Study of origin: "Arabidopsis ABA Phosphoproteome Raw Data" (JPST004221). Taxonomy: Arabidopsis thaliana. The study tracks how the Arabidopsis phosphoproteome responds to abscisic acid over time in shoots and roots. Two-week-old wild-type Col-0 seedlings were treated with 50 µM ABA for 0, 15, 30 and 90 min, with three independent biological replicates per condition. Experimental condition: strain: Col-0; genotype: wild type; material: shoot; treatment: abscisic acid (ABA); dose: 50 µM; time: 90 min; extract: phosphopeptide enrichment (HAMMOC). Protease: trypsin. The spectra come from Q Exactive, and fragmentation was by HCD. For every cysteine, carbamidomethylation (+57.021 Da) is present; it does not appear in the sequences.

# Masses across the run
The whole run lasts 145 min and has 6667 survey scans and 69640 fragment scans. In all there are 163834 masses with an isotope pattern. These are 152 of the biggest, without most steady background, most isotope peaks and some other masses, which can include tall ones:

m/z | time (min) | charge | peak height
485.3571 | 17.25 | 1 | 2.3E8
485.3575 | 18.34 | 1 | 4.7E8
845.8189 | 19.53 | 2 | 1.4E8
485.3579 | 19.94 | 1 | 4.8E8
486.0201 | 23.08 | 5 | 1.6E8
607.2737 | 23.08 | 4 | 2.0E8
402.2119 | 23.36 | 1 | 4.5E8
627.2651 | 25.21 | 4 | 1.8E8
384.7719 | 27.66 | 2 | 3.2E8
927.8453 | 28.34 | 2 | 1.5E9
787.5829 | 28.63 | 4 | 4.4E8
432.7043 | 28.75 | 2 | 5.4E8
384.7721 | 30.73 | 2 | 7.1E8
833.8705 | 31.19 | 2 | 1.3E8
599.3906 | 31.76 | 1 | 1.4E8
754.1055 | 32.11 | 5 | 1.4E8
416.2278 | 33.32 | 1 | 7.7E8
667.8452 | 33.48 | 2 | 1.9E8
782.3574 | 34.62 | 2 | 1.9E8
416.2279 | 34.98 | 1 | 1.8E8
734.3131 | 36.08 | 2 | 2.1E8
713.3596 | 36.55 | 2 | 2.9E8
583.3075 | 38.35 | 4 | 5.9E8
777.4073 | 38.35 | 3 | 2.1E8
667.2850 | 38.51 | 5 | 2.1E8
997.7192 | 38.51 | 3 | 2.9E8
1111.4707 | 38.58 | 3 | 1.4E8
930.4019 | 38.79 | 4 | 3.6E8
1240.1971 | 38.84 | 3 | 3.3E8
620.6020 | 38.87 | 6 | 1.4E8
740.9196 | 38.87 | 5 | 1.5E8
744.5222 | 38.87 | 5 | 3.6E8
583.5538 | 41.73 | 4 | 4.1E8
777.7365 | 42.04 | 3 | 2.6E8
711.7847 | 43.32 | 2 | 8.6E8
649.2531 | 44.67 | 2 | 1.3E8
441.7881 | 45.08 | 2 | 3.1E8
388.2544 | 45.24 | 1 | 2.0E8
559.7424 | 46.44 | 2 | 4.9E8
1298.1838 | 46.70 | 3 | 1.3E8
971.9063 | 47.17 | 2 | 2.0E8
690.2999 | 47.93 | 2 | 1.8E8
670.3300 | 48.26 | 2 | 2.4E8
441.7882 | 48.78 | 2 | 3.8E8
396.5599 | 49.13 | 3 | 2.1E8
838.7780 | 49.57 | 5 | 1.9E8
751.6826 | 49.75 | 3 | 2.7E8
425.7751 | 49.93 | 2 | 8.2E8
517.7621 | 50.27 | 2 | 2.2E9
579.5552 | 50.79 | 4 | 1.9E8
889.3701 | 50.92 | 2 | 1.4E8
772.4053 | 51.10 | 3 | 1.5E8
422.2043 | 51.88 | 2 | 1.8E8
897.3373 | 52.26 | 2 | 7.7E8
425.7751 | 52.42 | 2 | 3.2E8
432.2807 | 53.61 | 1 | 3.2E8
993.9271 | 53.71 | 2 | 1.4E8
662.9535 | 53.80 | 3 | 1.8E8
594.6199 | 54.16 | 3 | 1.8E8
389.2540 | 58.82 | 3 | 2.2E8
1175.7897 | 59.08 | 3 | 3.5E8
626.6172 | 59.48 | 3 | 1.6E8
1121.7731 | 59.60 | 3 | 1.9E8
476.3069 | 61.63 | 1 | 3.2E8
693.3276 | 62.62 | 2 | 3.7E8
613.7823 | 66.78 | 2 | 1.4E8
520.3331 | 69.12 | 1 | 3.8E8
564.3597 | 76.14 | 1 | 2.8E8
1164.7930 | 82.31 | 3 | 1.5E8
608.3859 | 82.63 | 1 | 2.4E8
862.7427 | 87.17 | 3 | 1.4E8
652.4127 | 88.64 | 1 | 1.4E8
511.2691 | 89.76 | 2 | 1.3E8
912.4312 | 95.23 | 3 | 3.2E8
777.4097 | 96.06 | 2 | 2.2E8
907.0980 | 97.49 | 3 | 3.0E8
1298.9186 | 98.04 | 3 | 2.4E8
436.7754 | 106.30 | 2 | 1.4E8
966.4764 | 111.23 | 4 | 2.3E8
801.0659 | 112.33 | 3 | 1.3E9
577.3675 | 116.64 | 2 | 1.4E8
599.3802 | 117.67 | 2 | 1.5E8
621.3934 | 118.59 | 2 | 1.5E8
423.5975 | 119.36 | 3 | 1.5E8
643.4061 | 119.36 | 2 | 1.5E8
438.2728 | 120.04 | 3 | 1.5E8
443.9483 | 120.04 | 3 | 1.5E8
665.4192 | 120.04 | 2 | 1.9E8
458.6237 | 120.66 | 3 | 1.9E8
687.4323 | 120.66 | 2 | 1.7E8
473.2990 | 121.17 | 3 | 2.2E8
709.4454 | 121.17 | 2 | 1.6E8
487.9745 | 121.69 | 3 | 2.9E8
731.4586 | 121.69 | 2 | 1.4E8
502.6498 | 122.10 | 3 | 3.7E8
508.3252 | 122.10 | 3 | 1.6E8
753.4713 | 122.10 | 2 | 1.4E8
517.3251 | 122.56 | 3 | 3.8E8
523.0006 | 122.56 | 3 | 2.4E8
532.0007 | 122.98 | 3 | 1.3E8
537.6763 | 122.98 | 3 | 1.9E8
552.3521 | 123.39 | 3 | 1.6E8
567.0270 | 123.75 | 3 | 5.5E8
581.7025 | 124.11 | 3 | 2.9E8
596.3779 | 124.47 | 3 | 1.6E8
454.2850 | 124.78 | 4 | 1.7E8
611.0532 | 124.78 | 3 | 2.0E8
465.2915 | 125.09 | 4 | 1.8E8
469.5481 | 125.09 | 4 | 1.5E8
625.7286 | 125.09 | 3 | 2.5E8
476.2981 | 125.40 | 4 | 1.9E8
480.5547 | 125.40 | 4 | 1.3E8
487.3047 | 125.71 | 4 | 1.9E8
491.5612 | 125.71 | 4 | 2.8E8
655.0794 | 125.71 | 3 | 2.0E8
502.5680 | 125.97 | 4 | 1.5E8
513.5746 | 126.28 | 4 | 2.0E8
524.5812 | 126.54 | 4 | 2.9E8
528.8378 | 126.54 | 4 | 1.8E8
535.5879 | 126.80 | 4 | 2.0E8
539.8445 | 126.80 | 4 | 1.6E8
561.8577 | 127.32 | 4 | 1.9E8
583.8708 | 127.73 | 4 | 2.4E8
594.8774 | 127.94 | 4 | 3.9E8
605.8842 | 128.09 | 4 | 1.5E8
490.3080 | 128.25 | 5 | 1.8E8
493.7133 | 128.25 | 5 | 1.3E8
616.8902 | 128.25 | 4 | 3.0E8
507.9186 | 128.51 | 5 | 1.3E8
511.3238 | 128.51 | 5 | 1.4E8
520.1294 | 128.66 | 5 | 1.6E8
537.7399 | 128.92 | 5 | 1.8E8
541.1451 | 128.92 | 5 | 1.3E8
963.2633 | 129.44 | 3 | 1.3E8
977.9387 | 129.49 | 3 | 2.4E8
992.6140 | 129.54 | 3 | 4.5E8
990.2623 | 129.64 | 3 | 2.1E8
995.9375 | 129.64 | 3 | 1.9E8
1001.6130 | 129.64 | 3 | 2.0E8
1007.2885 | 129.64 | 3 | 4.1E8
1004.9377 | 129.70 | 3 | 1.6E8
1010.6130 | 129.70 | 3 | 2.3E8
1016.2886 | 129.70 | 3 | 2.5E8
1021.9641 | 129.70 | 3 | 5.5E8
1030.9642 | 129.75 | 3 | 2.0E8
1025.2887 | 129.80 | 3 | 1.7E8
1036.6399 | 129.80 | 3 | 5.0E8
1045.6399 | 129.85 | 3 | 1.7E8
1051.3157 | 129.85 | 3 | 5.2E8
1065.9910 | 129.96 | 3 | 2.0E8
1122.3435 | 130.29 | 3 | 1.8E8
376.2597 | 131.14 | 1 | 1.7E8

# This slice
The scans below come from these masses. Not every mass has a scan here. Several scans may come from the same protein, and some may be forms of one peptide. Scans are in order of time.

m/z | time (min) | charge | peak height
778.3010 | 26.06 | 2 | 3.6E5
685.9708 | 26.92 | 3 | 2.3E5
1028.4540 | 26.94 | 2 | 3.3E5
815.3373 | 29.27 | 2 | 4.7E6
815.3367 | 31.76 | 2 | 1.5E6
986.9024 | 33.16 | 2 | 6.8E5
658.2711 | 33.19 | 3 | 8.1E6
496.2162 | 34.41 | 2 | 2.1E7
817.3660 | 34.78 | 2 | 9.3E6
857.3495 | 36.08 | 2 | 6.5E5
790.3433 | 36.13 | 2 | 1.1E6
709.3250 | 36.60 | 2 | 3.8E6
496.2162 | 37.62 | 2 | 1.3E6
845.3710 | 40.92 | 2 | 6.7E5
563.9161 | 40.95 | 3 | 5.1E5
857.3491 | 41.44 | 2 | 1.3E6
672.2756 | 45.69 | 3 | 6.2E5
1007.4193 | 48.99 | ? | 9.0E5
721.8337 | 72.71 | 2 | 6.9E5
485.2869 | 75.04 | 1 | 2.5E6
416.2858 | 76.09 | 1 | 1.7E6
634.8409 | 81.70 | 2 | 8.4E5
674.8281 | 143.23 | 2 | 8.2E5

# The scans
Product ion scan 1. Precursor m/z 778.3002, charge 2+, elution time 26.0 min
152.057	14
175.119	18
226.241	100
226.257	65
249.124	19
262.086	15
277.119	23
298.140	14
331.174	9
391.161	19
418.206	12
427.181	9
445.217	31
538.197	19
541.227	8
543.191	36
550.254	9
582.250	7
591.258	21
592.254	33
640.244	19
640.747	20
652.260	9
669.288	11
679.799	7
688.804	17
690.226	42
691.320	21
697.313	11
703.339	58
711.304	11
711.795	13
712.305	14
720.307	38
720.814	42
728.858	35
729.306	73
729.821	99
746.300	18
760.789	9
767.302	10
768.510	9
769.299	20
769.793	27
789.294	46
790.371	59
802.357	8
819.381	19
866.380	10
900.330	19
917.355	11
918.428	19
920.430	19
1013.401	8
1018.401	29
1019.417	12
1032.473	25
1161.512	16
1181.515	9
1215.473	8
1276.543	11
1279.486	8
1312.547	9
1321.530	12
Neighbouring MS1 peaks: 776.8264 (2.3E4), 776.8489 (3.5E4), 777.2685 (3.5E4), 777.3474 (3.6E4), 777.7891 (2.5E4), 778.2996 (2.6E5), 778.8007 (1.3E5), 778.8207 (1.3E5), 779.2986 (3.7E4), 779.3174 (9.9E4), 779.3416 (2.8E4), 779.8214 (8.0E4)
Interpreted peaks: {"y1": 175.119, "y5": 543.191, "y6": 690.226, "y7": 789.294, "y8": 917.355, "y9": 1018.401, "y11": 1279.486, "y11++": 640.244, "b2": 277.119, "b3": 391.161, "b4": 538.197, "b6": 767.302, "b7": 866.380, "b8": 1013.401, "y3-H3PO4": 331.174, "y5-H3PO4": 445.217, "y6-H3PO4": 592.254, "y7-H3PO4": 691.320, "y8-H3PO4": 819.381, "y8-NH3": 900.330, "y9-H3PO4": 920.430, "y11-H3PO4": 1181.515, "y11-H3PO4++": 591.258, "a2": 249.124, "parent-H3PO4++": 729.306, "parent-CH4SO++": 746.300, "parent-H2O++": 769.299, "parent-NH3++": 769.793, "NM(ox) internal": 262.086, "y11++ M+1": 640.747}
Candidates, best first: {"FENM(ox)TQVM(ox)GGSS(ph)R": "60%", "FENM(ox)TQVM(ox)GGS(ph)SR": "40%"}
The peaks do not settle the modification site.
Source protein: Protein TONNEAU 1b (TON1B, Q9FQ24)

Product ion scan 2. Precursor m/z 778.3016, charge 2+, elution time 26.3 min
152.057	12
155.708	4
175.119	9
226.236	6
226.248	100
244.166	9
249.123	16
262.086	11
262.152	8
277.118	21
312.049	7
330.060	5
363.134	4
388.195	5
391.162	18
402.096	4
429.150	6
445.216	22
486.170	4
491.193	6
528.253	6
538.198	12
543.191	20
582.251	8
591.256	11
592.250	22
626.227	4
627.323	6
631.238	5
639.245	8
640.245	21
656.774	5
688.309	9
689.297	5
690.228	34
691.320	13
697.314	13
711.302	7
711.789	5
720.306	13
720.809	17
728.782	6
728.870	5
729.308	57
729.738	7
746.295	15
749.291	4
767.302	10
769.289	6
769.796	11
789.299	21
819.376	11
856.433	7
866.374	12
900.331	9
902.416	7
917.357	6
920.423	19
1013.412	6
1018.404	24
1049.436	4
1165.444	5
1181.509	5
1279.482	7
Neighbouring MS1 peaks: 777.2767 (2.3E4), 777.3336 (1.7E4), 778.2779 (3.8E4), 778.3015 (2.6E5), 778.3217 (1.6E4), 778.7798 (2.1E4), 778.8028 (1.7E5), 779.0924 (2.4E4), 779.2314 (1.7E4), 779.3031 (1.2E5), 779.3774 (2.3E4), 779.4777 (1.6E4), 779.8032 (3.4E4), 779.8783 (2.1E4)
Interpreted peaks: {"y1": 175.119, "y2": 262.152, "y3": 429.150, "y4": 486.170, "y5": 543.191, "y6": 690.228, "y7": 789.299, "y8": 917.357, "y9": 1018.404, "y10": 1165.444, "y11": 1279.482, "y11++": 640.245, "b2": 277.118, "b3": 391.162, "b4": 538.198, "b5": 639.245, "b6": 767.302, "b7": 866.374, "b8": 1013.412, "y4-H3PO4": 388.195, "y5-H3PO4": 445.216, "y6-H3PO4": 592.250, "y6-CH4SO": 626.227, "y7-H3PO4": 691.320, "y8-H3PO4": 819.376, "y8-NH3": 900.331, "y9-H3PO4": 920.423, "y11-H3PO4": 1181.509, "y11-H3PO4++": 591.256, "y11-H2O++": 631.238, "b6-H2O": 749.291, "a2": 249.123, "parent-H3PO4++": 729.308, "parent-H2O++": 769.289, "NM(ox) internal": 262.086, "NM(ox)T internal": 363.134, "NM(ox)TQ internal": 491.193, "parent-H2O++ M+1": 769.796}
Candidates, best first: {"FENM(ox)TQVM(ox)GGS(ph)SR": "90%", "FENM(ox)TQVM(ox)GGSS(ph)R": "10%"}
The peaks do not settle the modification site.
Source protein: Protein TONNEAU 1b (TON1B, Q9FQ24)

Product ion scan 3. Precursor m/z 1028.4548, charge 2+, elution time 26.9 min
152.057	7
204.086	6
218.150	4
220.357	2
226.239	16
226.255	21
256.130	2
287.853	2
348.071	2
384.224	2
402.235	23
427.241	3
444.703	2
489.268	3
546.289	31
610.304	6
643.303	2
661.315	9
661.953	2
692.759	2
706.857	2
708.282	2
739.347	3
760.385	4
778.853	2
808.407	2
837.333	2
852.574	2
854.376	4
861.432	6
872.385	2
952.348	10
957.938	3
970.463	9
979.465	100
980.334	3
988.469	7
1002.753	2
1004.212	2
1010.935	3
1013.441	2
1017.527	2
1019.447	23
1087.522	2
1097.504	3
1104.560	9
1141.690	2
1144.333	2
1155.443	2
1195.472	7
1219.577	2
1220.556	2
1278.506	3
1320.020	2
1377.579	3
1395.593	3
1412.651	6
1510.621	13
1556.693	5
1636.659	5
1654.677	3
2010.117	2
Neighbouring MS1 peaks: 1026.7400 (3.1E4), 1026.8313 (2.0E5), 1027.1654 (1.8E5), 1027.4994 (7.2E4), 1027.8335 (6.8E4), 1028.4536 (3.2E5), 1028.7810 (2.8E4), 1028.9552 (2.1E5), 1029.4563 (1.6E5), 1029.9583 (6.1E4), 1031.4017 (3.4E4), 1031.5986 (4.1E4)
Interpreted peaks: {"y2": 218.150, "y4": 402.235, "y5": 489.268, "y6": 546.289, "y7": 661.315, "y8": 760.385, "y9": 861.432, "y11": 1017.527, "y12": 1104.560, "y13": 1219.577, "b4": 427.241, "b6": 708.282, "b7": 837.333, "b8": 952.348, "b11": 1195.472, "b13": 1395.593, "b14": 1510.621, "b16": 1654.677, "y4-H2O": 384.224, "y7-H2O": 643.303, "y12-NH3": 1087.522, "b7-H3PO4": 739.347, "b8-H3PO4": 854.376, "b11-H3PO4": 1097.504, "b12-H2O": 1278.506, "b13-H2O": 1377.579, "b14-H3PO4": 1412.651, "b16-H3PO4": 1556.693, "b16-H2O": 1636.659, "b16-H3PO4++": 778.853, "parent-H3PO4++": 979.465, "parent-H2O++": 1019.447, "PSA internal": 256.130}
Candidates, best first: {"AAQRNS(ph)EDSGVTVDGSPSAK": "99%"}
Source protein: 6-phosphofructo-2-kinase/fructose-2,6-bisphosphatase (FKFBP, Q9MB58)

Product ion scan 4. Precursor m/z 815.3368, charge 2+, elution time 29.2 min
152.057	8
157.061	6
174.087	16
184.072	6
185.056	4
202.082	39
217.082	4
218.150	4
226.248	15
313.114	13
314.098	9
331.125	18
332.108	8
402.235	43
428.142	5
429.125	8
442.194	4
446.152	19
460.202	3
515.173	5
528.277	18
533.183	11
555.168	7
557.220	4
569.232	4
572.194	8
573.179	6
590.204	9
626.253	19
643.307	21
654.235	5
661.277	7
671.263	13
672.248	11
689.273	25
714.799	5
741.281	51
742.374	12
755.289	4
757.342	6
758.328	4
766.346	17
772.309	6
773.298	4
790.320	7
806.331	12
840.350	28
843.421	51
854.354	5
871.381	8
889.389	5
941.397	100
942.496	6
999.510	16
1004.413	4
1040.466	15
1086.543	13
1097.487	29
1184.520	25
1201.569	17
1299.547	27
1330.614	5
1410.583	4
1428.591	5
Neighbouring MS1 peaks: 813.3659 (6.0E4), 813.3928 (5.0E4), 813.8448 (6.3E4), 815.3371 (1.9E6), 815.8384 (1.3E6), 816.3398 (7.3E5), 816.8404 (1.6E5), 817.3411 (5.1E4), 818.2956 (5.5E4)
Interpreted peaks: {"y2": 218.150, "y4": 402.235, "y5": 569.232, "y6": 626.253, "y7": 741.281, "y8": 840.350, "y9": 941.397, "y10": 1040.466, "y11": 1097.487, "y12": 1184.520, "y13": 1299.547, "y14": 1428.591, "y14++": 714.799, "b2": 202.082, "b3": 331.125, "b4": 446.152, "b5": 533.183, "b6": 590.204, "b7": 689.273, "b8": 790.320, "b9": 889.389, "b10": 1004.413, "y6-H3PO4": 528.277, "y7-H3PO4": 643.307, "y8-H3PO4": 742.374, "y9-H3PO4": 843.421, "y10-H3PO4": 942.496, "y11-H3PO4": 999.510, "y12-H3PO4": 1086.543, "y13-H3PO4": 1201.569, "y14-H3PO4": 1330.614, "y14-H2O": 1410.583, "b2-H2O": 184.072, "b2-NH3": 185.056, "b3-H2O": 313.114, "b3-NH3": 314.098, "b4-H2O": 428.142, "b4-NH3": 429.125, "b5-H2O": 515.173, "b6-H2O": 572.194, "b6-NH3": 573.179, "b7-H2O": 671.263, "b7-NH3": 672.248, "b8-H2O": 772.309, "b8-NH3": 773.298, "b9-H2O": 871.381, "a2": 174.087, "a7": 661.277, "parent-H3PO4++": 766.346, "parent-H2O++": 806.331, "SE internal": 217.082, "SED internal": 332.108}
Candidates, best first: {"NSEDSGVTVDGS(ph)PSAK": "98%"}
Source protein: 6-phosphofructo-2-kinase/fructose-2,6-bisphosphatase (FKFBP, Q9MB58)

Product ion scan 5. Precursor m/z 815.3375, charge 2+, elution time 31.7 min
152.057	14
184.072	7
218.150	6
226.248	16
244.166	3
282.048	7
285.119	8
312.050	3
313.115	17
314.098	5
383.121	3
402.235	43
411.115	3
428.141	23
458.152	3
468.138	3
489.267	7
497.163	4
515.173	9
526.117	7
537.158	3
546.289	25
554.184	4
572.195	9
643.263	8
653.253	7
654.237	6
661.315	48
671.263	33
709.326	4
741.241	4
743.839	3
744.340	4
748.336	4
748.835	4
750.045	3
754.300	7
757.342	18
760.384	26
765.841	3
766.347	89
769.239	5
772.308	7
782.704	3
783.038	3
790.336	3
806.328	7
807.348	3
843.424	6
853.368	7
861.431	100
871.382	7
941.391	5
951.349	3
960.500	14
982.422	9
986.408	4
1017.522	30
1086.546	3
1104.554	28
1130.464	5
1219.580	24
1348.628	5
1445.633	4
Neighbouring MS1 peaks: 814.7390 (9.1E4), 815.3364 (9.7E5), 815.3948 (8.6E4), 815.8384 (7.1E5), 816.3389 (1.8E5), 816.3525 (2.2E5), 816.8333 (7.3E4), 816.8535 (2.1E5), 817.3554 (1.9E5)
Compared with scan 3, this peptide measures about 426.23 Da lighter. Shared peaks include that scan's y5, y6, y7, y8, y9, y11, y12 and y13. Shifted by that mass: scan 3's b6 to 282.048 (b2 here), b8 to 526.117 (b4 here), b11 to 769.239 (b7 here).
Interpreted peaks: {"y2": 218.150, "y4": 402.235, "y5": 489.267, "y6": 546.289, "y7": 661.315, "y8": 760.384, "y9": 861.431, "y10": 960.500, "y11": 1017.522, "y12": 1104.554, "y13": 1219.580, "y14": 1348.628, "b2": 282.048, "b4": 526.117, "b7": 769.239, "y9-H2O": 843.424, "y12-H2O": 1086.546, "y15-H3PO4++": 709.326, "b2-H3PO4": 184.072, "b3-H3PO4": 313.115, "b4-H3PO4": 428.141, "b5-H3PO4": 515.173, "b6-H3PO4": 572.195, "b7-H3PO4": 671.263, "b8-H3PO4": 772.308, "b9-H3PO4": 871.382, "b9-H2O": 951.349, "b10-H3PO4": 986.408, "b12-H3PO4": 1130.464, "a7": 741.241, "parent-H3PO4++": 766.347, "parent-H2O++": 806.328}
Candidates, best first: {"NS(ph)EDSGVTVDGSPSAK": "99%"}
Source protein: 6-phosphofructo-2-kinase/fructose-2,6-bisphosphatase (FKFBP, Q9MB58)

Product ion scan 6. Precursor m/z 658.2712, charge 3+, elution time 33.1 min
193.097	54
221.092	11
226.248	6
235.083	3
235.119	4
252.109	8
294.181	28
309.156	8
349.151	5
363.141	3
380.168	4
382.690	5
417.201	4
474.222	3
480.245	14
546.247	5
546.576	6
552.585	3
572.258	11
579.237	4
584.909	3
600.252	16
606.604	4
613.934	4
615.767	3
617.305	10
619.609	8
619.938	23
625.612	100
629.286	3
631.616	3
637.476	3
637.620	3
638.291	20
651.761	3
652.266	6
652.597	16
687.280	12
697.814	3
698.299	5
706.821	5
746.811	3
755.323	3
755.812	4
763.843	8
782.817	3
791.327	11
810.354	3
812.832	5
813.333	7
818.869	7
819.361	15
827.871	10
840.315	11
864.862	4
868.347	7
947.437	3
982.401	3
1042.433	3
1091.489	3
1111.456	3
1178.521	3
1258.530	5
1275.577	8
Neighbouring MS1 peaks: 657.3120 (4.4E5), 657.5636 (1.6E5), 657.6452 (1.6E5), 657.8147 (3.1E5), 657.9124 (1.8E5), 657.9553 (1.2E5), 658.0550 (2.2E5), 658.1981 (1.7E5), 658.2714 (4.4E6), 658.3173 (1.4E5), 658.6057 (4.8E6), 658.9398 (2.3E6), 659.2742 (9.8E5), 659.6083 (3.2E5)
Interpreted peaks: {"y2": 294.181, "y4": 480.245, "y5": 617.305, "y5++": 309.156, "y6++": 382.690, "y12++": 687.280, "y13++": 755.812, "y14++": 812.832, "y15+++": 584.909, "b2": 221.092, "b3": 349.151, "b5": 600.252, "b10": 1042.433, "b15++": 840.315, "y7-H3PO4++": 417.201, "y8-H3PO4": 947.437, "y8-H3PO4++": 474.222, "y10-H3PO4": 1091.489, "y10-H3PO4++": 546.247, "y11-H3PO4": 1178.521, "y12-H3PO4": 1275.577, "y12-H3PO4++": 638.291, "y13-H3PO4++": 706.821, "y13-H2O++": 746.811, "y14-H3PO4++": 763.843, "y15-H3PO4++": 827.871, "y15-NH3++": 868.347, "b11-H3PO4": 1111.456, "b12-H3PO4": 1258.530, "b13-H3PO4++": 698.299, "b15-H3PO4++": 791.327, "b16-H3PO4++": 864.862, "a2": 193.097, "a5": 572.258, "parent-H3PO4+++": 625.612, "parent-H2O+++": 652.266, "parent-NH3+++": 652.597, "HP internal": 235.119, "NH internal": 252.109, "QNH internal": 380.168, "y14++ M+1": 813.333}
Candidates, best first: {"GYQNHPSGSNS(ph)FHGEFK": "99%"}
Source protein: ARF guanine-nucleotide exchange factor GNL1 (GNL1, Q9FLY5)

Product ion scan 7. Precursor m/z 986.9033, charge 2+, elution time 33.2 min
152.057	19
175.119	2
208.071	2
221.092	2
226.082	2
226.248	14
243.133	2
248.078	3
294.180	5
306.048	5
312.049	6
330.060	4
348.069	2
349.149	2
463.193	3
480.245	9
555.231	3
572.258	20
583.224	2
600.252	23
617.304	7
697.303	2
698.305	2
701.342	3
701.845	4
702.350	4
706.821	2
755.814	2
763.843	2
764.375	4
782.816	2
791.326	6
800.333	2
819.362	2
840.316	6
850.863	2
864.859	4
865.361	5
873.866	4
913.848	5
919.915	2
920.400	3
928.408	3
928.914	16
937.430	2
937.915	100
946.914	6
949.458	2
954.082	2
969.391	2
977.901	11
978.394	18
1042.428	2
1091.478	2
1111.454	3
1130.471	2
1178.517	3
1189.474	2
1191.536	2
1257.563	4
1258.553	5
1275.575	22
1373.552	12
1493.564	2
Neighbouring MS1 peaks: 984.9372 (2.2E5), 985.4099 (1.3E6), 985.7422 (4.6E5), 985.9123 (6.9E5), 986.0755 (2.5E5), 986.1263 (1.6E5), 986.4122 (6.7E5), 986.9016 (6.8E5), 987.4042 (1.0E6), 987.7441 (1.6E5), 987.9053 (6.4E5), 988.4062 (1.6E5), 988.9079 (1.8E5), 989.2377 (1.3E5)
Same neutral mass as scan 6, in a different charge state and at about the same time. Recurring here: that scan's b3, b5, b10, b15++, y2, y4, y5 and y13++.
Interpreted peaks: {"y2": 294.180, "y4": 480.245, "y5": 617.304, "y6": 764.375, "y10": 1189.474, "y12": 1373.552, "y13++": 755.814, "b2": 221.092, "b3": 349.149, "b4": 463.193, "b5": 600.252, "b6": 697.303, "b10": 1042.428, "b13": 1493.564, "b15++": 840.316, "b16++": 913.848, "y10-H3PO4": 1091.478, "y11-H3PO4": 1178.517, "y12-H3PO4": 1275.575, "y13-H3PO4++": 706.821, "y14-H3PO4++": 763.843, "b5-NH3": 583.224, "b11-H3PO4": 1111.454, "b13-H3PO4++": 698.305, "b15-H3PO4++": 791.326, "b16-H3PO4++": 864.859, "a5": 572.258, "parent-H3PO4++": 937.915, "parent-H2O++": 977.901, "parent-NH3++": 978.394, "b16-H3PO4++ M+1": 865.361}
Candidates, best first: {"GYQNHPSGSNS(ph)FHGEFK": "85%", "GYQNHPSGS(ph)NSFHGEFK": "10%"}
The peaks do not settle the modification site.
Source protein: ARF guanine-nucleotide exchange factor GNL1 (GNL1, Q9FLY5)

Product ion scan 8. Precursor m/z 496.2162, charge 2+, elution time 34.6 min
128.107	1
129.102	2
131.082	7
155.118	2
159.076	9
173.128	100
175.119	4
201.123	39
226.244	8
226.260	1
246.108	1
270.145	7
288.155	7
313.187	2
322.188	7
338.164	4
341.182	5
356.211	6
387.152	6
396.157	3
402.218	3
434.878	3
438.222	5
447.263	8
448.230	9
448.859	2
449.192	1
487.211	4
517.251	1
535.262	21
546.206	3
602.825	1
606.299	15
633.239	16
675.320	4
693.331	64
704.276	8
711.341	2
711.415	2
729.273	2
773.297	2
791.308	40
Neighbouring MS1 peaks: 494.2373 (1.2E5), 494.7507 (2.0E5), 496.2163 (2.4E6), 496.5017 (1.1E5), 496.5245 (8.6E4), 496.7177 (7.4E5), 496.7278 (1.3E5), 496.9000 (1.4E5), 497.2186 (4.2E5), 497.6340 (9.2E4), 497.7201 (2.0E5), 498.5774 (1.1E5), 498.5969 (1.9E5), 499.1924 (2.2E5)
Interpreted peaks: {"y1": 175.119, "y2": 322.188, "y4": 546.206, "y5": 633.239, "y6": 704.276, "y7": 791.308, "y7++": 396.157, "b2": 201.123, "b3": 288.155, "y4-H3PO4": 448.230, "y5-H3PO4": 535.262, "y6-H3PO4": 606.299, "y7-H3PO4": 693.331, "y7-H2O": 773.297, "y7-H2O++": 387.152, "b3-H2O": 270.145, "b4-H2O": 341.182, "a2": 173.128, "parent-H2O++": 487.211, "SA-CO internal": 131.082, "SA internal": 159.076, "SAS internal": 246.108}
Candidates, best first: {"SLSASGS(ph)FR": "98%"}
Source protein: 6-phosphofructo-2-kinase/fructose-2,6-bisphosphatase (FKFBP, Q9MB58)

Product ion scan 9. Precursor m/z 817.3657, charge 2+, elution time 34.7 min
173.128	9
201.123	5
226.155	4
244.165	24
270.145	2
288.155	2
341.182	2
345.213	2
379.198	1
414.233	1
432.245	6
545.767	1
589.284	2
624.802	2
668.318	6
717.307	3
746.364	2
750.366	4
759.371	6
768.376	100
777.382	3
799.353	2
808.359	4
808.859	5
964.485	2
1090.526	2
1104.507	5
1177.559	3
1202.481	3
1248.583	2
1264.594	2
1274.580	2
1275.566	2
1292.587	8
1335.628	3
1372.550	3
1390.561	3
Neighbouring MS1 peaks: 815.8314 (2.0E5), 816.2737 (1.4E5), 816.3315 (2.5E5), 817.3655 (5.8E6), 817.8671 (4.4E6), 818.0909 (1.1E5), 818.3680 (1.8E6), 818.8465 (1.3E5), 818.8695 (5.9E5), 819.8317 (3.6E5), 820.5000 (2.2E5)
Compared with scan 8, the neutral mass is about 642.30 Da heavier. The peaks in common include scan 8's b2 and b3. Shifted by that mass, divided by the ion's charge: scan 8's y2 to 964.485 (y8 here), y7++ to 717.307 (y13++ here).
Interpreted peaks: {"y2": 244.165, "y3": 345.213, "y4": 432.245, "y8": 964.485, "y13++": 717.307, "b2": 201.123, "b3": 288.155, "b11": 1202.481, "b13": 1390.561, "y2-H2O": 226.155, "y4-H2O": 414.233, "y10-H3PO4": 1090.526, "y10-H3PO4++": 545.767, "y11-H3PO4": 1177.559, "y11-H3PO4++": 589.284, "y12-H3PO4++": 624.802, "y13-H3PO4": 1335.628, "y13-H3PO4++": 668.318, "b3-H2O": 270.145, "b4-H2O": 341.182, "b11-H3PO4": 1104.507, "b13-H3PO4": 1292.587, "b13-H2O": 1372.550, "a2": 173.128, "parent-H3PO4++": 768.376, "parent-H2O++": 808.359, "parent-NH3++": 808.859}
Candidates, best first: {"SLSASGS(ph)FRNDSTPK": "95%"}
Source protein: 6-phosphofructo-2-kinase/fructose-2,6-bisphosphatase (FKFBP, Q9MB58)

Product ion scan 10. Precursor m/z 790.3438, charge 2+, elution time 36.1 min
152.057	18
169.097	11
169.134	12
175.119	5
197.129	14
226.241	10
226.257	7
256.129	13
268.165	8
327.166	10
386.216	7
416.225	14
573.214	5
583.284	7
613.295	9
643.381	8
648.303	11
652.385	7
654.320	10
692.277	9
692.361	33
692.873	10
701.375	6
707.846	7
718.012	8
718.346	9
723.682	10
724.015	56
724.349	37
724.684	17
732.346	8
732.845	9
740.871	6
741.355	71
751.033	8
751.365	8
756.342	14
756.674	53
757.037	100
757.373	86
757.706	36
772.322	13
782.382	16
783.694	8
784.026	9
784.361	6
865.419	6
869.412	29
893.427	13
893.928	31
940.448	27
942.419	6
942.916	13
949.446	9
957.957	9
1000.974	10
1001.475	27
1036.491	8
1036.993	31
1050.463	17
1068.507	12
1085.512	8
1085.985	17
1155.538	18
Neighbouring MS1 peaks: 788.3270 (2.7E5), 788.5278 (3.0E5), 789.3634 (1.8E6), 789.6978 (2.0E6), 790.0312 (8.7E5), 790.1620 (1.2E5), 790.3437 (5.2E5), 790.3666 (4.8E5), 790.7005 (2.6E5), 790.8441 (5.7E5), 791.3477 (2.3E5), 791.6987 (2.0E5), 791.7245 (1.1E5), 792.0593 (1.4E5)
Interpreted peaks: {"y1": 175.119, "y5": 583.284, "y6": 654.320, "y8": 782.382, "y9": 869.412, "y10": 940.448, "y11": 1068.507, "y12": 1155.538, "y14-H2O++": 648.303, "b2-H3PO4": 169.097, "b3-H3PO4": 256.129, "b4-H3PO4": 327.166, "b7-H3PO4": 613.295, "parent-H3PO4++": 741.355}
Candidates, best first: {"S(ph)VSASQASGAATSGYR": "55%", "SVS(ph)ASQASGAATSGYR": "45%"}
The peaks do not settle the modification site.
Source protein: Protein TONNEAU 1b (TON1B, Q9FQ24)

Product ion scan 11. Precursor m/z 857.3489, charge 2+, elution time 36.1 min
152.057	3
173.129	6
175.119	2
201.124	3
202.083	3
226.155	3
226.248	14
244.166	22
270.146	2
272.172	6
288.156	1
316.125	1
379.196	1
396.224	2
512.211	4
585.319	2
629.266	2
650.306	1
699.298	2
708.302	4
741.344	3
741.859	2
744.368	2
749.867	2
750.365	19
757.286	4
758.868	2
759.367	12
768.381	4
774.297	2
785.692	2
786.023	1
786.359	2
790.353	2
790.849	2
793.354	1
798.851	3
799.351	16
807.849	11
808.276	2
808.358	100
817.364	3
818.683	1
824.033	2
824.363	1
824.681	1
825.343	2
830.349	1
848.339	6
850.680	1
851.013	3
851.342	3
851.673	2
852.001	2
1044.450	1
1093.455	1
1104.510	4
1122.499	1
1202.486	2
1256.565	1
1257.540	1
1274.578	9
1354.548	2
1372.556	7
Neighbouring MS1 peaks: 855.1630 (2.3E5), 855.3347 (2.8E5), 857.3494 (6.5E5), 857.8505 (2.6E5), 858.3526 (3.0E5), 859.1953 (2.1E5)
Against scan 9, this peptide measures about 79.97 Da heavier. Recurring here: that scan's b2, b3, b11 and y2. Moved by the same mass, divided by the ion's charge: that scan's y4 to 512.211, y8 to 1044.450, y13++ to 757.286.
Interpreted peaks: {"y2": 244.166, "y4": 512.211, "y8": 1044.450, "y13++": 757.286, "b2": 201.124, "b3": 288.156, "b11": 1202.486, "y2-H2O": 226.155, "y11-H3PO4": 1257.540, "y11-H3PO4++": 629.266, "y13-H3PO4++": 708.302, "b3-H2O": 270.146, "b11-H3PO4": 1104.510, "b13-H3PO4": 1372.556, "a2": 173.129, "parent-H3PO4++": 808.358, "parent-H2O++": 848.339}
Candidates, best first: {"SLSAS(ph)GSFRNDST(ph)PK": "60%", "SLSASGS(ph)FRNDST(ph)PK": "15%", "SLSAS(ph)GSFRNDS(ph)TPK": "15%"}
The peaks do not settle the modification site.
Source protein: 6-phosphofructo-2-kinase/fructose-2,6-bisphosphatase (FKFBP, Q9MB58)

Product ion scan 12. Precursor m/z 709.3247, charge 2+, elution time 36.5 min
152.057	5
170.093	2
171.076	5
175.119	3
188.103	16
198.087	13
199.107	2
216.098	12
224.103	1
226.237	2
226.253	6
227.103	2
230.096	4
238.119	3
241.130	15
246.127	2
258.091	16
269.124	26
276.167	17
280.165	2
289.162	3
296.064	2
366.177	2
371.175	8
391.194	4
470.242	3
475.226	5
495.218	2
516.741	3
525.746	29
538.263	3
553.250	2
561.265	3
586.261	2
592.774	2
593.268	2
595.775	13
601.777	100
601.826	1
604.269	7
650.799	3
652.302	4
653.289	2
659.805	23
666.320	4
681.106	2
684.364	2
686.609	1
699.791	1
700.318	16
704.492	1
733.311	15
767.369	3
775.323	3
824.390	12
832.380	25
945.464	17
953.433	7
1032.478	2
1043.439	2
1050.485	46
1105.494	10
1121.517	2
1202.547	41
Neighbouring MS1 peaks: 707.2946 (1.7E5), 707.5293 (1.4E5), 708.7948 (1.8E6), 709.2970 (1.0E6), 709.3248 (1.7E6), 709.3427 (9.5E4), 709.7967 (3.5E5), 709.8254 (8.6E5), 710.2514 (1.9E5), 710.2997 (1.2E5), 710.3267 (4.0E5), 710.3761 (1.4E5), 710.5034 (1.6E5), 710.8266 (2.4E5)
Interpreted peaks: {"y1": 175.119, "y2": 289.162, "y4": 475.226, "y5": 604.269, "y6": 733.311, "y7": 832.380, "y8": 945.464, "y9": 1105.494, "y9++": 553.250, "y10": 1202.547, "y10++": 601.777, "y11++": 652.302, "b2": 216.098, "b5": 586.261, "y10-H2O++": 592.774, "y10-NH3++": 593.268, "b2-H2O": 198.087, "a2": 188.103, "parent-H2O++": 700.318, "TP internal": 199.107, "PC-CO internal": 230.096, "PC internal": 258.091, "PCI internal": 371.175, "PCIV internal": 470.242}
Candidates, best first: {"NTPCIVEEGENR": "99%"}
Source protein: 6-phosphofructo-2-kinase/fructose-2,6-bisphosphatase (FKFBP, Q9MB58)

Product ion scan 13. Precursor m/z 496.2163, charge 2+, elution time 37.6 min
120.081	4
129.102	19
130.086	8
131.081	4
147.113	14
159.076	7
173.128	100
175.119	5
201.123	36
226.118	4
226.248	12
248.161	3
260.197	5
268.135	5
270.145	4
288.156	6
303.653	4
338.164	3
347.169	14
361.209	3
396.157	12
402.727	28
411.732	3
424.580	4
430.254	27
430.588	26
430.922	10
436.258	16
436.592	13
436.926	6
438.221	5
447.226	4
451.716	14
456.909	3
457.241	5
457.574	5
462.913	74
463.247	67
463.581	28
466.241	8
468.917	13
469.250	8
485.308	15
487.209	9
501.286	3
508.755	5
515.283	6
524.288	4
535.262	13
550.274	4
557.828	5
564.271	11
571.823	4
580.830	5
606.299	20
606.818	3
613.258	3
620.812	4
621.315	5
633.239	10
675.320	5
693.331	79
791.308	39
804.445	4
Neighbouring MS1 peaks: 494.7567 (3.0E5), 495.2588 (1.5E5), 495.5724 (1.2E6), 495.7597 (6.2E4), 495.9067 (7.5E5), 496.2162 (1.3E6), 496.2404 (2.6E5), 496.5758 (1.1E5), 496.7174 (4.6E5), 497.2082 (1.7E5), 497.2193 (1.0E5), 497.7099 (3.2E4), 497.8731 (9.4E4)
The same precursor as scan 8, but 3 min later. A modification may sit on another residue here, which would move the fragments between the two sites. Shared peaks include scan 8's b2, b3, y1, y5, y7 and y7++.
Interpreted peaks: {"y1": 175.119, "y4": 466.241, "y5": 633.239, "y7": 791.308, "y7++": 396.157, "b2": 201.123, "b3": 288.156, "y5-H3PO4": 535.262, "y5-H3PO4++": 268.135, "y6-H3PO4": 606.299, "y6-H3PO4++": 303.653, "y7-H3PO4": 693.331, "y7-H3PO4++": 347.169, "b3-H2O": 270.145, "a2": 173.128, "parent-H3PO4++": 447.226, "parent-H2O++": 487.209, "SA-CO internal": 131.081, "SA internal": 159.076, "Imm-F": 120.081}
Candidates, best first: {"SLSAS(ph)GSFR": "99%"}
Source protein: 6-phosphofructo-2-kinase/fructose-2,6-bisphosphatase (FKFBP, Q9MB58)

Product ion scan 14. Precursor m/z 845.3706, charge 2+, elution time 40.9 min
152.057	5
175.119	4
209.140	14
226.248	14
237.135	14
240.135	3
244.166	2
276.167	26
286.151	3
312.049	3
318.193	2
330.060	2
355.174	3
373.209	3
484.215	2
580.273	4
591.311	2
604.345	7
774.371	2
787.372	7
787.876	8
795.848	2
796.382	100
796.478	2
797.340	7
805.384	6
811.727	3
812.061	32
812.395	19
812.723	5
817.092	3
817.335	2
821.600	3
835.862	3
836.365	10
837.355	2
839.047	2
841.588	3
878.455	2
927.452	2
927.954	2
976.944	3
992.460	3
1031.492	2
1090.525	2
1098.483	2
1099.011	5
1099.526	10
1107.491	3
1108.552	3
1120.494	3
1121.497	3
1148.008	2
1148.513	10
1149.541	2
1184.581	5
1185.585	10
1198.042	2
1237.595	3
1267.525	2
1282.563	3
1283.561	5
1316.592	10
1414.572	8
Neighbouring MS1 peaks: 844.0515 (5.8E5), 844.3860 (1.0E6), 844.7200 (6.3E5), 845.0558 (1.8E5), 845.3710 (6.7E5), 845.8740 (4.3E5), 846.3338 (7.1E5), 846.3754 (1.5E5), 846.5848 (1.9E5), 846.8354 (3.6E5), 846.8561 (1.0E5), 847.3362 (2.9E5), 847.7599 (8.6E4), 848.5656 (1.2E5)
Interpreted peaks: {"y1": 175.119, "y2": 276.167, "y5": 591.311, "y8": 878.455, "y10": 1108.552, "y11": 1237.595, "b2": 286.151, "b12": 1414.572, "b3-H3PO4": 355.174, "b4-H3PO4": 484.215, "b12-H3PO4": 1316.592, "parent-H3PO4++": 796.382, "parent-H2O++": 836.365}
Candidates, best first: {"RES(ph)ETESSLSLDTR": "99%"}
Source protein: Protein TONNEAU 1b (TON1B, Q9FQ24)

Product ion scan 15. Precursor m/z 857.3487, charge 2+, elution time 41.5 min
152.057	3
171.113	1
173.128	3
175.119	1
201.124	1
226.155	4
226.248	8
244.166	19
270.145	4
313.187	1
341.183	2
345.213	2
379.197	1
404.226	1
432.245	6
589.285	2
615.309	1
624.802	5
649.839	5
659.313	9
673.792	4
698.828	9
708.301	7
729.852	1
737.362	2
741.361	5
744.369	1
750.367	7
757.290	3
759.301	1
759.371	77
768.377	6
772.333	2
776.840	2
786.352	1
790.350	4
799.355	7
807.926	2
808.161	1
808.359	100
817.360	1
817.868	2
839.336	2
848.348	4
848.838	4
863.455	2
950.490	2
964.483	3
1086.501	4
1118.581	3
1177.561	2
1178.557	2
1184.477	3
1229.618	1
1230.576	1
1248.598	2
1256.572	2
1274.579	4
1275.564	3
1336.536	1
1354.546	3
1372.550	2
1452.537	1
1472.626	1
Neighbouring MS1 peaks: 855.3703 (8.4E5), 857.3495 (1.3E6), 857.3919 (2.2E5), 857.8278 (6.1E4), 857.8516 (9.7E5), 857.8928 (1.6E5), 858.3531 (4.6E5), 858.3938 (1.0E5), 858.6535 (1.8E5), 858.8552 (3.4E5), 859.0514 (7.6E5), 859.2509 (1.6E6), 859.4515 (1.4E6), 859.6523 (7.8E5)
Against scan 9, this peptide measures about 79.97 Da heavier. The peaks in common include scan 9's b2, y2, y3, y4 and y8. Shifted by that mass, divided by the ion's charge: that scan's y13++ to 757.290.
Interpreted peaks: {"y2": 244.166, "y3": 345.213, "y4": 432.245, "y8": 964.483, "y12++": 673.792, "y13++": 757.290, "b2": 201.124, "y2-H2O": 226.155, "y11-H3PO4": 1177.561, "y11-H3PO4++": 589.285, "y12-H3PO4": 1248.598, "y12-H3PO4++": 624.802, "y13-H3PO4++": 708.301, "b3-H3PO4": 270.145, "b4-H3PO4": 341.183, "b11-H3PO4": 1184.477, "b13-H3PO4": 1372.550, "a2": 173.128, "parent-H3PO4++": 808.359, "parent-H2O++": 848.348, "parent-NH3++": 848.838, "y11-H3PO4 M+1": 1178.557}
Candidates, best first: {"SLS(ph)AS(ph)GSFRNDSTPK": "70%", "SLS(ph)ASGS(ph)FRNDSTPK": "25%"}
The peaks do not settle the modification site.
Source protein: 6-phosphofructo-2-kinase/fructose-2,6-bisphosphatase (FKFBP, Q9MB58)

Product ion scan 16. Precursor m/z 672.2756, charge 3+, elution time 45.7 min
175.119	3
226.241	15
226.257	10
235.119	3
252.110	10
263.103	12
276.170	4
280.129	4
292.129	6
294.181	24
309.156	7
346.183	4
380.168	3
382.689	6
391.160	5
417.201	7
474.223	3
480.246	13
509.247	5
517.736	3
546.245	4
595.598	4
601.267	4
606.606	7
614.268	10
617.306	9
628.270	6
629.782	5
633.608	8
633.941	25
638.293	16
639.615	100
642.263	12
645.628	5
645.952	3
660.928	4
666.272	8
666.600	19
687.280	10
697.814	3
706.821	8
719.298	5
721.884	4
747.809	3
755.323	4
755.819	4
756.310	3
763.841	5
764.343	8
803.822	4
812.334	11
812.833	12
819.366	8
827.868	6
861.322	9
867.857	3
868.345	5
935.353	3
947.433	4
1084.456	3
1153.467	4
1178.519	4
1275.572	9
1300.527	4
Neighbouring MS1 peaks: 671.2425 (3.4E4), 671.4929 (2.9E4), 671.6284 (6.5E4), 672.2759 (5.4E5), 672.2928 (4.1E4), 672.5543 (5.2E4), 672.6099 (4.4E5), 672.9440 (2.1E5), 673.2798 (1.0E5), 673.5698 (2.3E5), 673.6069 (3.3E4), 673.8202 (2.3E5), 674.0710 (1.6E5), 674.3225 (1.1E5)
Compared with scan 7, the neutral mass is about 42.01 Da heavier. Recurring here: that scan's y2, y4 and y5. Shifted by that mass, divided by the ion's charge: scan 7's b2 to 263.103, b3 to 391.160, b5 to 642.263, b10 to 1084.456, b15++ to 861.322.
Interpreted peaks: {"y2": 294.181, "y4": 480.246, "y5": 617.306, "y5++": 309.156, "y6++": 382.689, "y12++": 687.280, "y14++": 812.833, "b2": 263.103, "b3": 391.160, "b5": 642.263, "b10": 1084.456, "b15++": 861.322, "y2-H2O": 276.170, "y7-H3PO4++": 417.201, "y8-H3PO4": 947.433, "y8-H3PO4++": 474.223, "y9-H3PO4++": 517.736, "y10-H3PO4++": 546.245, "y11-H3PO4": 1178.519, "y12-H3PO4": 1275.572, "y12-H3PO4++": 638.293, "y13-H3PO4++": 706.821, "y14-H3PO4++": 763.841, "y14-H2O++": 803.822, "y15-H3PO4++": 827.868, "y15-H2O++": 867.857, "y15-NH3++": 868.345, "b11-H3PO4": 1153.467, "b12-H3PO4": 1300.527, "b13-H3PO4++": 719.298, "b14-H3PO4++": 747.809, "b15-H3PO4++": 812.334, "a5": 614.268, "parent-H3PO4+++": 639.615, "parent-H2O+++": 666.272, "parent-NH3+++": 666.600, "HP internal": 235.119, "NH internal": 252.110, "YQ internal": 292.129, "QNH internal": 380.168, "y14-H3PO4++ M+1": 764.343}
Candidates, best first: {"(ac)-GYQNHPSGSNS(ph)FHGEFK": "98%"}
Source protein: ARF guanine-nucleotide exchange factor GNL1 (GNL1, Q9FLY5)

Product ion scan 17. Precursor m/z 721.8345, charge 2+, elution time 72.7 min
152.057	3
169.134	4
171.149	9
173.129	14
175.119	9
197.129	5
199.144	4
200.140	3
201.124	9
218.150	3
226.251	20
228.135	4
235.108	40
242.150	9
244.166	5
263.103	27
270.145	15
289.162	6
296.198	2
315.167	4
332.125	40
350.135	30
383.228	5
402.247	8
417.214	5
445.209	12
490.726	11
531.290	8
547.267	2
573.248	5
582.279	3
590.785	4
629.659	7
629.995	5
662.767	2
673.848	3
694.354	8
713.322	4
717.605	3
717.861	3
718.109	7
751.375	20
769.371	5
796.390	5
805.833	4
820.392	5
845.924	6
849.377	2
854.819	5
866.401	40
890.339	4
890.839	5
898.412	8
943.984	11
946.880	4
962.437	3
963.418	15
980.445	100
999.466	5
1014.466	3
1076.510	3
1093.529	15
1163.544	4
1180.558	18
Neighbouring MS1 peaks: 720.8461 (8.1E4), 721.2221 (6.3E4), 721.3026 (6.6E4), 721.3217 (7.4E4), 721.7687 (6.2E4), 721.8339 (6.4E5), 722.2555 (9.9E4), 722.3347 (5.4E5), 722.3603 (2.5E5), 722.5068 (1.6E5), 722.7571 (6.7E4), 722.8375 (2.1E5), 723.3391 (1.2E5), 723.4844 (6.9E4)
Interpreted peaks: {"y1": 175.119, "y2": 289.162, "y3": 402.247, "y4": 531.290, "y5": 694.354, "y6": 751.375, "y7": 866.401, "y8": 980.445, "y8++": 490.726, "y9": 1093.529, "y9++": 547.267, "y10": 1180.558, "y10++": 590.785, "b2": 263.103, "b3": 350.135, "y7-NH3": 849.377, "y8-H2O": 962.437, "y8-NH3": 963.418, "y9-NH3": 1076.510, "y10-NH3": 1163.544, "b3-H2O": 332.125, "b4-H2O": 445.209, "a2": 235.108, "parent-NH3++": 713.322, "SI-CO internal": 173.129, "IN-CO internal": 200.140, "SI internal": 201.124, "IN internal": 228.135, "SIN internal": 315.167}
Candidates, best first: {"DFSINN(deam)GYELNR": "99%"}
Source protein: Protein TONNEAU 1b (TON1B, Q9FQ24)

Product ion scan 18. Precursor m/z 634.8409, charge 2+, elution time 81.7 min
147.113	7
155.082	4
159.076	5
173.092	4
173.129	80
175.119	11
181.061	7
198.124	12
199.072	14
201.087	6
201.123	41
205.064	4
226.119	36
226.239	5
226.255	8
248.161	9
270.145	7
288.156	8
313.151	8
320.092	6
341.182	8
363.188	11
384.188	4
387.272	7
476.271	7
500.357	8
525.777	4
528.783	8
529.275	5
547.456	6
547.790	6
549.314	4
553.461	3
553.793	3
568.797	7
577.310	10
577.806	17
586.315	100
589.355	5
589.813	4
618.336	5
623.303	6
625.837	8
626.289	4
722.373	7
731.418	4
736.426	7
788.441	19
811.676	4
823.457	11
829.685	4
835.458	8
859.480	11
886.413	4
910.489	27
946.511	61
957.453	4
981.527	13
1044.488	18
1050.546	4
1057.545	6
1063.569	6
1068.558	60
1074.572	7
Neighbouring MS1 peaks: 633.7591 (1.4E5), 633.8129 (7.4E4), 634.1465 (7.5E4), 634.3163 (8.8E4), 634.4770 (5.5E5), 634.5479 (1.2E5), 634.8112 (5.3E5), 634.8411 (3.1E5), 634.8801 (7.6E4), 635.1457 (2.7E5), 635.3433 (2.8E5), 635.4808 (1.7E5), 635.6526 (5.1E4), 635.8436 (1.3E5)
Interpreted peaks: {"y1": 147.113, "y2": 248.161, "y3": 363.188, "y4": 476.271, "y5": 589.355, "y6": 736.426, "y7": 823.457, "y8": 910.489, "y9": 981.527, "y10": 1068.558, "b2": 201.123, "b3": 288.156, "y10-H2O": 1050.546, "y10-H2O++": 525.777, "b3-H2O": 270.145, "b4-H2O": 341.182, "a2": 173.129, "parent-H2O++": 625.837}
Candidates, best first: {"SLSASSFLIDTK": "99%"}
Source protein: 6-phosphofructo-2-kinase/fructose-2,6-bisphosphatase (FKFBP, Q9MB58)

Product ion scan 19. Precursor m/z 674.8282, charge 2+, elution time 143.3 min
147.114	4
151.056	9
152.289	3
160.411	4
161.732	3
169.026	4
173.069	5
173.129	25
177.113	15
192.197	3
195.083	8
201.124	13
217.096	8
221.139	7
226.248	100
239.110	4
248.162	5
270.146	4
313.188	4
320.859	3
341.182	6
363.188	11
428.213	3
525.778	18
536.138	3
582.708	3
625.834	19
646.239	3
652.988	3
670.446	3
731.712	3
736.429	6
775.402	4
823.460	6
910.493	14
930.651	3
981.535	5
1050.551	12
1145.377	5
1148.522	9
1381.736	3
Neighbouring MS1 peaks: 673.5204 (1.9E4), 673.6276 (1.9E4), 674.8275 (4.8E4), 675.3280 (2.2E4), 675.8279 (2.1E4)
Against scan 18, this peptide measures about 79.97 Da heavier. Shared peaks include that scan's b2, y1, y2, y3, y6, y7, y8 and y9. Moved by the same mass: scan 18's y10 to 1148.522.
Interpreted peaks: {"y1": 147.114, "y2": 248.162, "y3": 363.188, "y6": 736.429, "y7": 823.460, "y8": 910.493, "y9": 981.535, "y10": 1148.522, "b2": 201.124, "y10-H3PO4": 1050.551, "y10-H3PO4++": 525.778, "b3-H3PO4": 270.146, "b4-H3PO4": 341.182, "b5-H3PO4": 428.213, "b8-H3PO4": 775.402, "a2": 173.129, "parent-H3PO4++": 625.834}
Candidates, best first: {"SLS(ph)ASSFLIDTK": "90%"}
Source protein: 6-phosphofructo-2-kinase/fructose-2,6-bisphosphatase (FKFBP, Q9MB58)

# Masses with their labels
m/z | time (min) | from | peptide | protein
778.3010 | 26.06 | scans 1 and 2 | FENM(ox)TQVM(ox)GGS(ph)SR (site uncertain) | TON1B
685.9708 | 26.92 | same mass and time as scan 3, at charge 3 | AAQRNS(ph)EDSGVTVDGSPSAK | FKFBP
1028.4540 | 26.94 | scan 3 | AAQRNS(ph)EDSGVTVDGSPSAK | FKFBP
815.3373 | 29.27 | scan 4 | NSEDSGVTVDGS(ph)PSAK | FKFBP
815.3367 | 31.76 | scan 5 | NS(ph)EDSGVTVDGSPSAK | FKFBP
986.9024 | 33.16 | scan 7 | GYQNHPSGSNS(ph)FHGEFK (site uncertain) | GNL1
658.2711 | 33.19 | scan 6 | GYQNHPSGSNS(ph)FHGEFK | GNL1
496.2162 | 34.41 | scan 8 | SLSASGS(ph)FR | FKFBP
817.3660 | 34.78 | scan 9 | SLSASGS(ph)FRNDSTPK | FKFBP
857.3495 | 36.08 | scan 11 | SLSAS(ph)GSFRNDST(ph)PK (site uncertain) | FKFBP
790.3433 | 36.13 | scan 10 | S(ph)VSASQASGAATSGYR (site uncertain) | TON1B
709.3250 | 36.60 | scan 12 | NTPCIVEEGENR | FKFBP
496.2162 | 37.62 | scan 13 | SLSAS(ph)GSFR | FKFBP
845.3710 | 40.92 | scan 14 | RES(ph)ETESSLSLDTR | TON1B
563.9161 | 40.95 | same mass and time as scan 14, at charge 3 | RES(ph)ETESSLSLDTR | TON1B
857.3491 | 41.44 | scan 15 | SLS(ph)AS(ph)GSFRNDSTPK (site uncertain) | FKFBP
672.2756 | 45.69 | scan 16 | (ac)-GYQNHPSGSNS(ph)FHGEFK | GNL1
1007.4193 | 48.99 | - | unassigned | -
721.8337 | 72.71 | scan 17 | DFSINN(deam)GYELNR | TON1B
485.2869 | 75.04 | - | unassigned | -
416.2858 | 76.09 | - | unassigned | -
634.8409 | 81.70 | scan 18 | SLSASSFLIDTK | FKFBP
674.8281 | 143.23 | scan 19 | SLS(ph)ASSFLIDTK | FKFBP

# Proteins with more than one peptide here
- Scans 1, 2, 10, 14 and 17: 4 peptides of Protein TONNEAU 1b (TON1B, Q9FQ24). These scans cover residues 114-125, 143-169 and 187-202 of its 257 residues.
- Scans 3, 4, 5, 8, 9, 11, 12, 13, 15, 18 and 19: 6 peptides of 6-phosphofructo-2-kinase/fructose-2,6-bisphosphatase (FKFBP, Q9MB58). These scans cover residues 93-104, 214-248 and 301-312 of its 744 residues.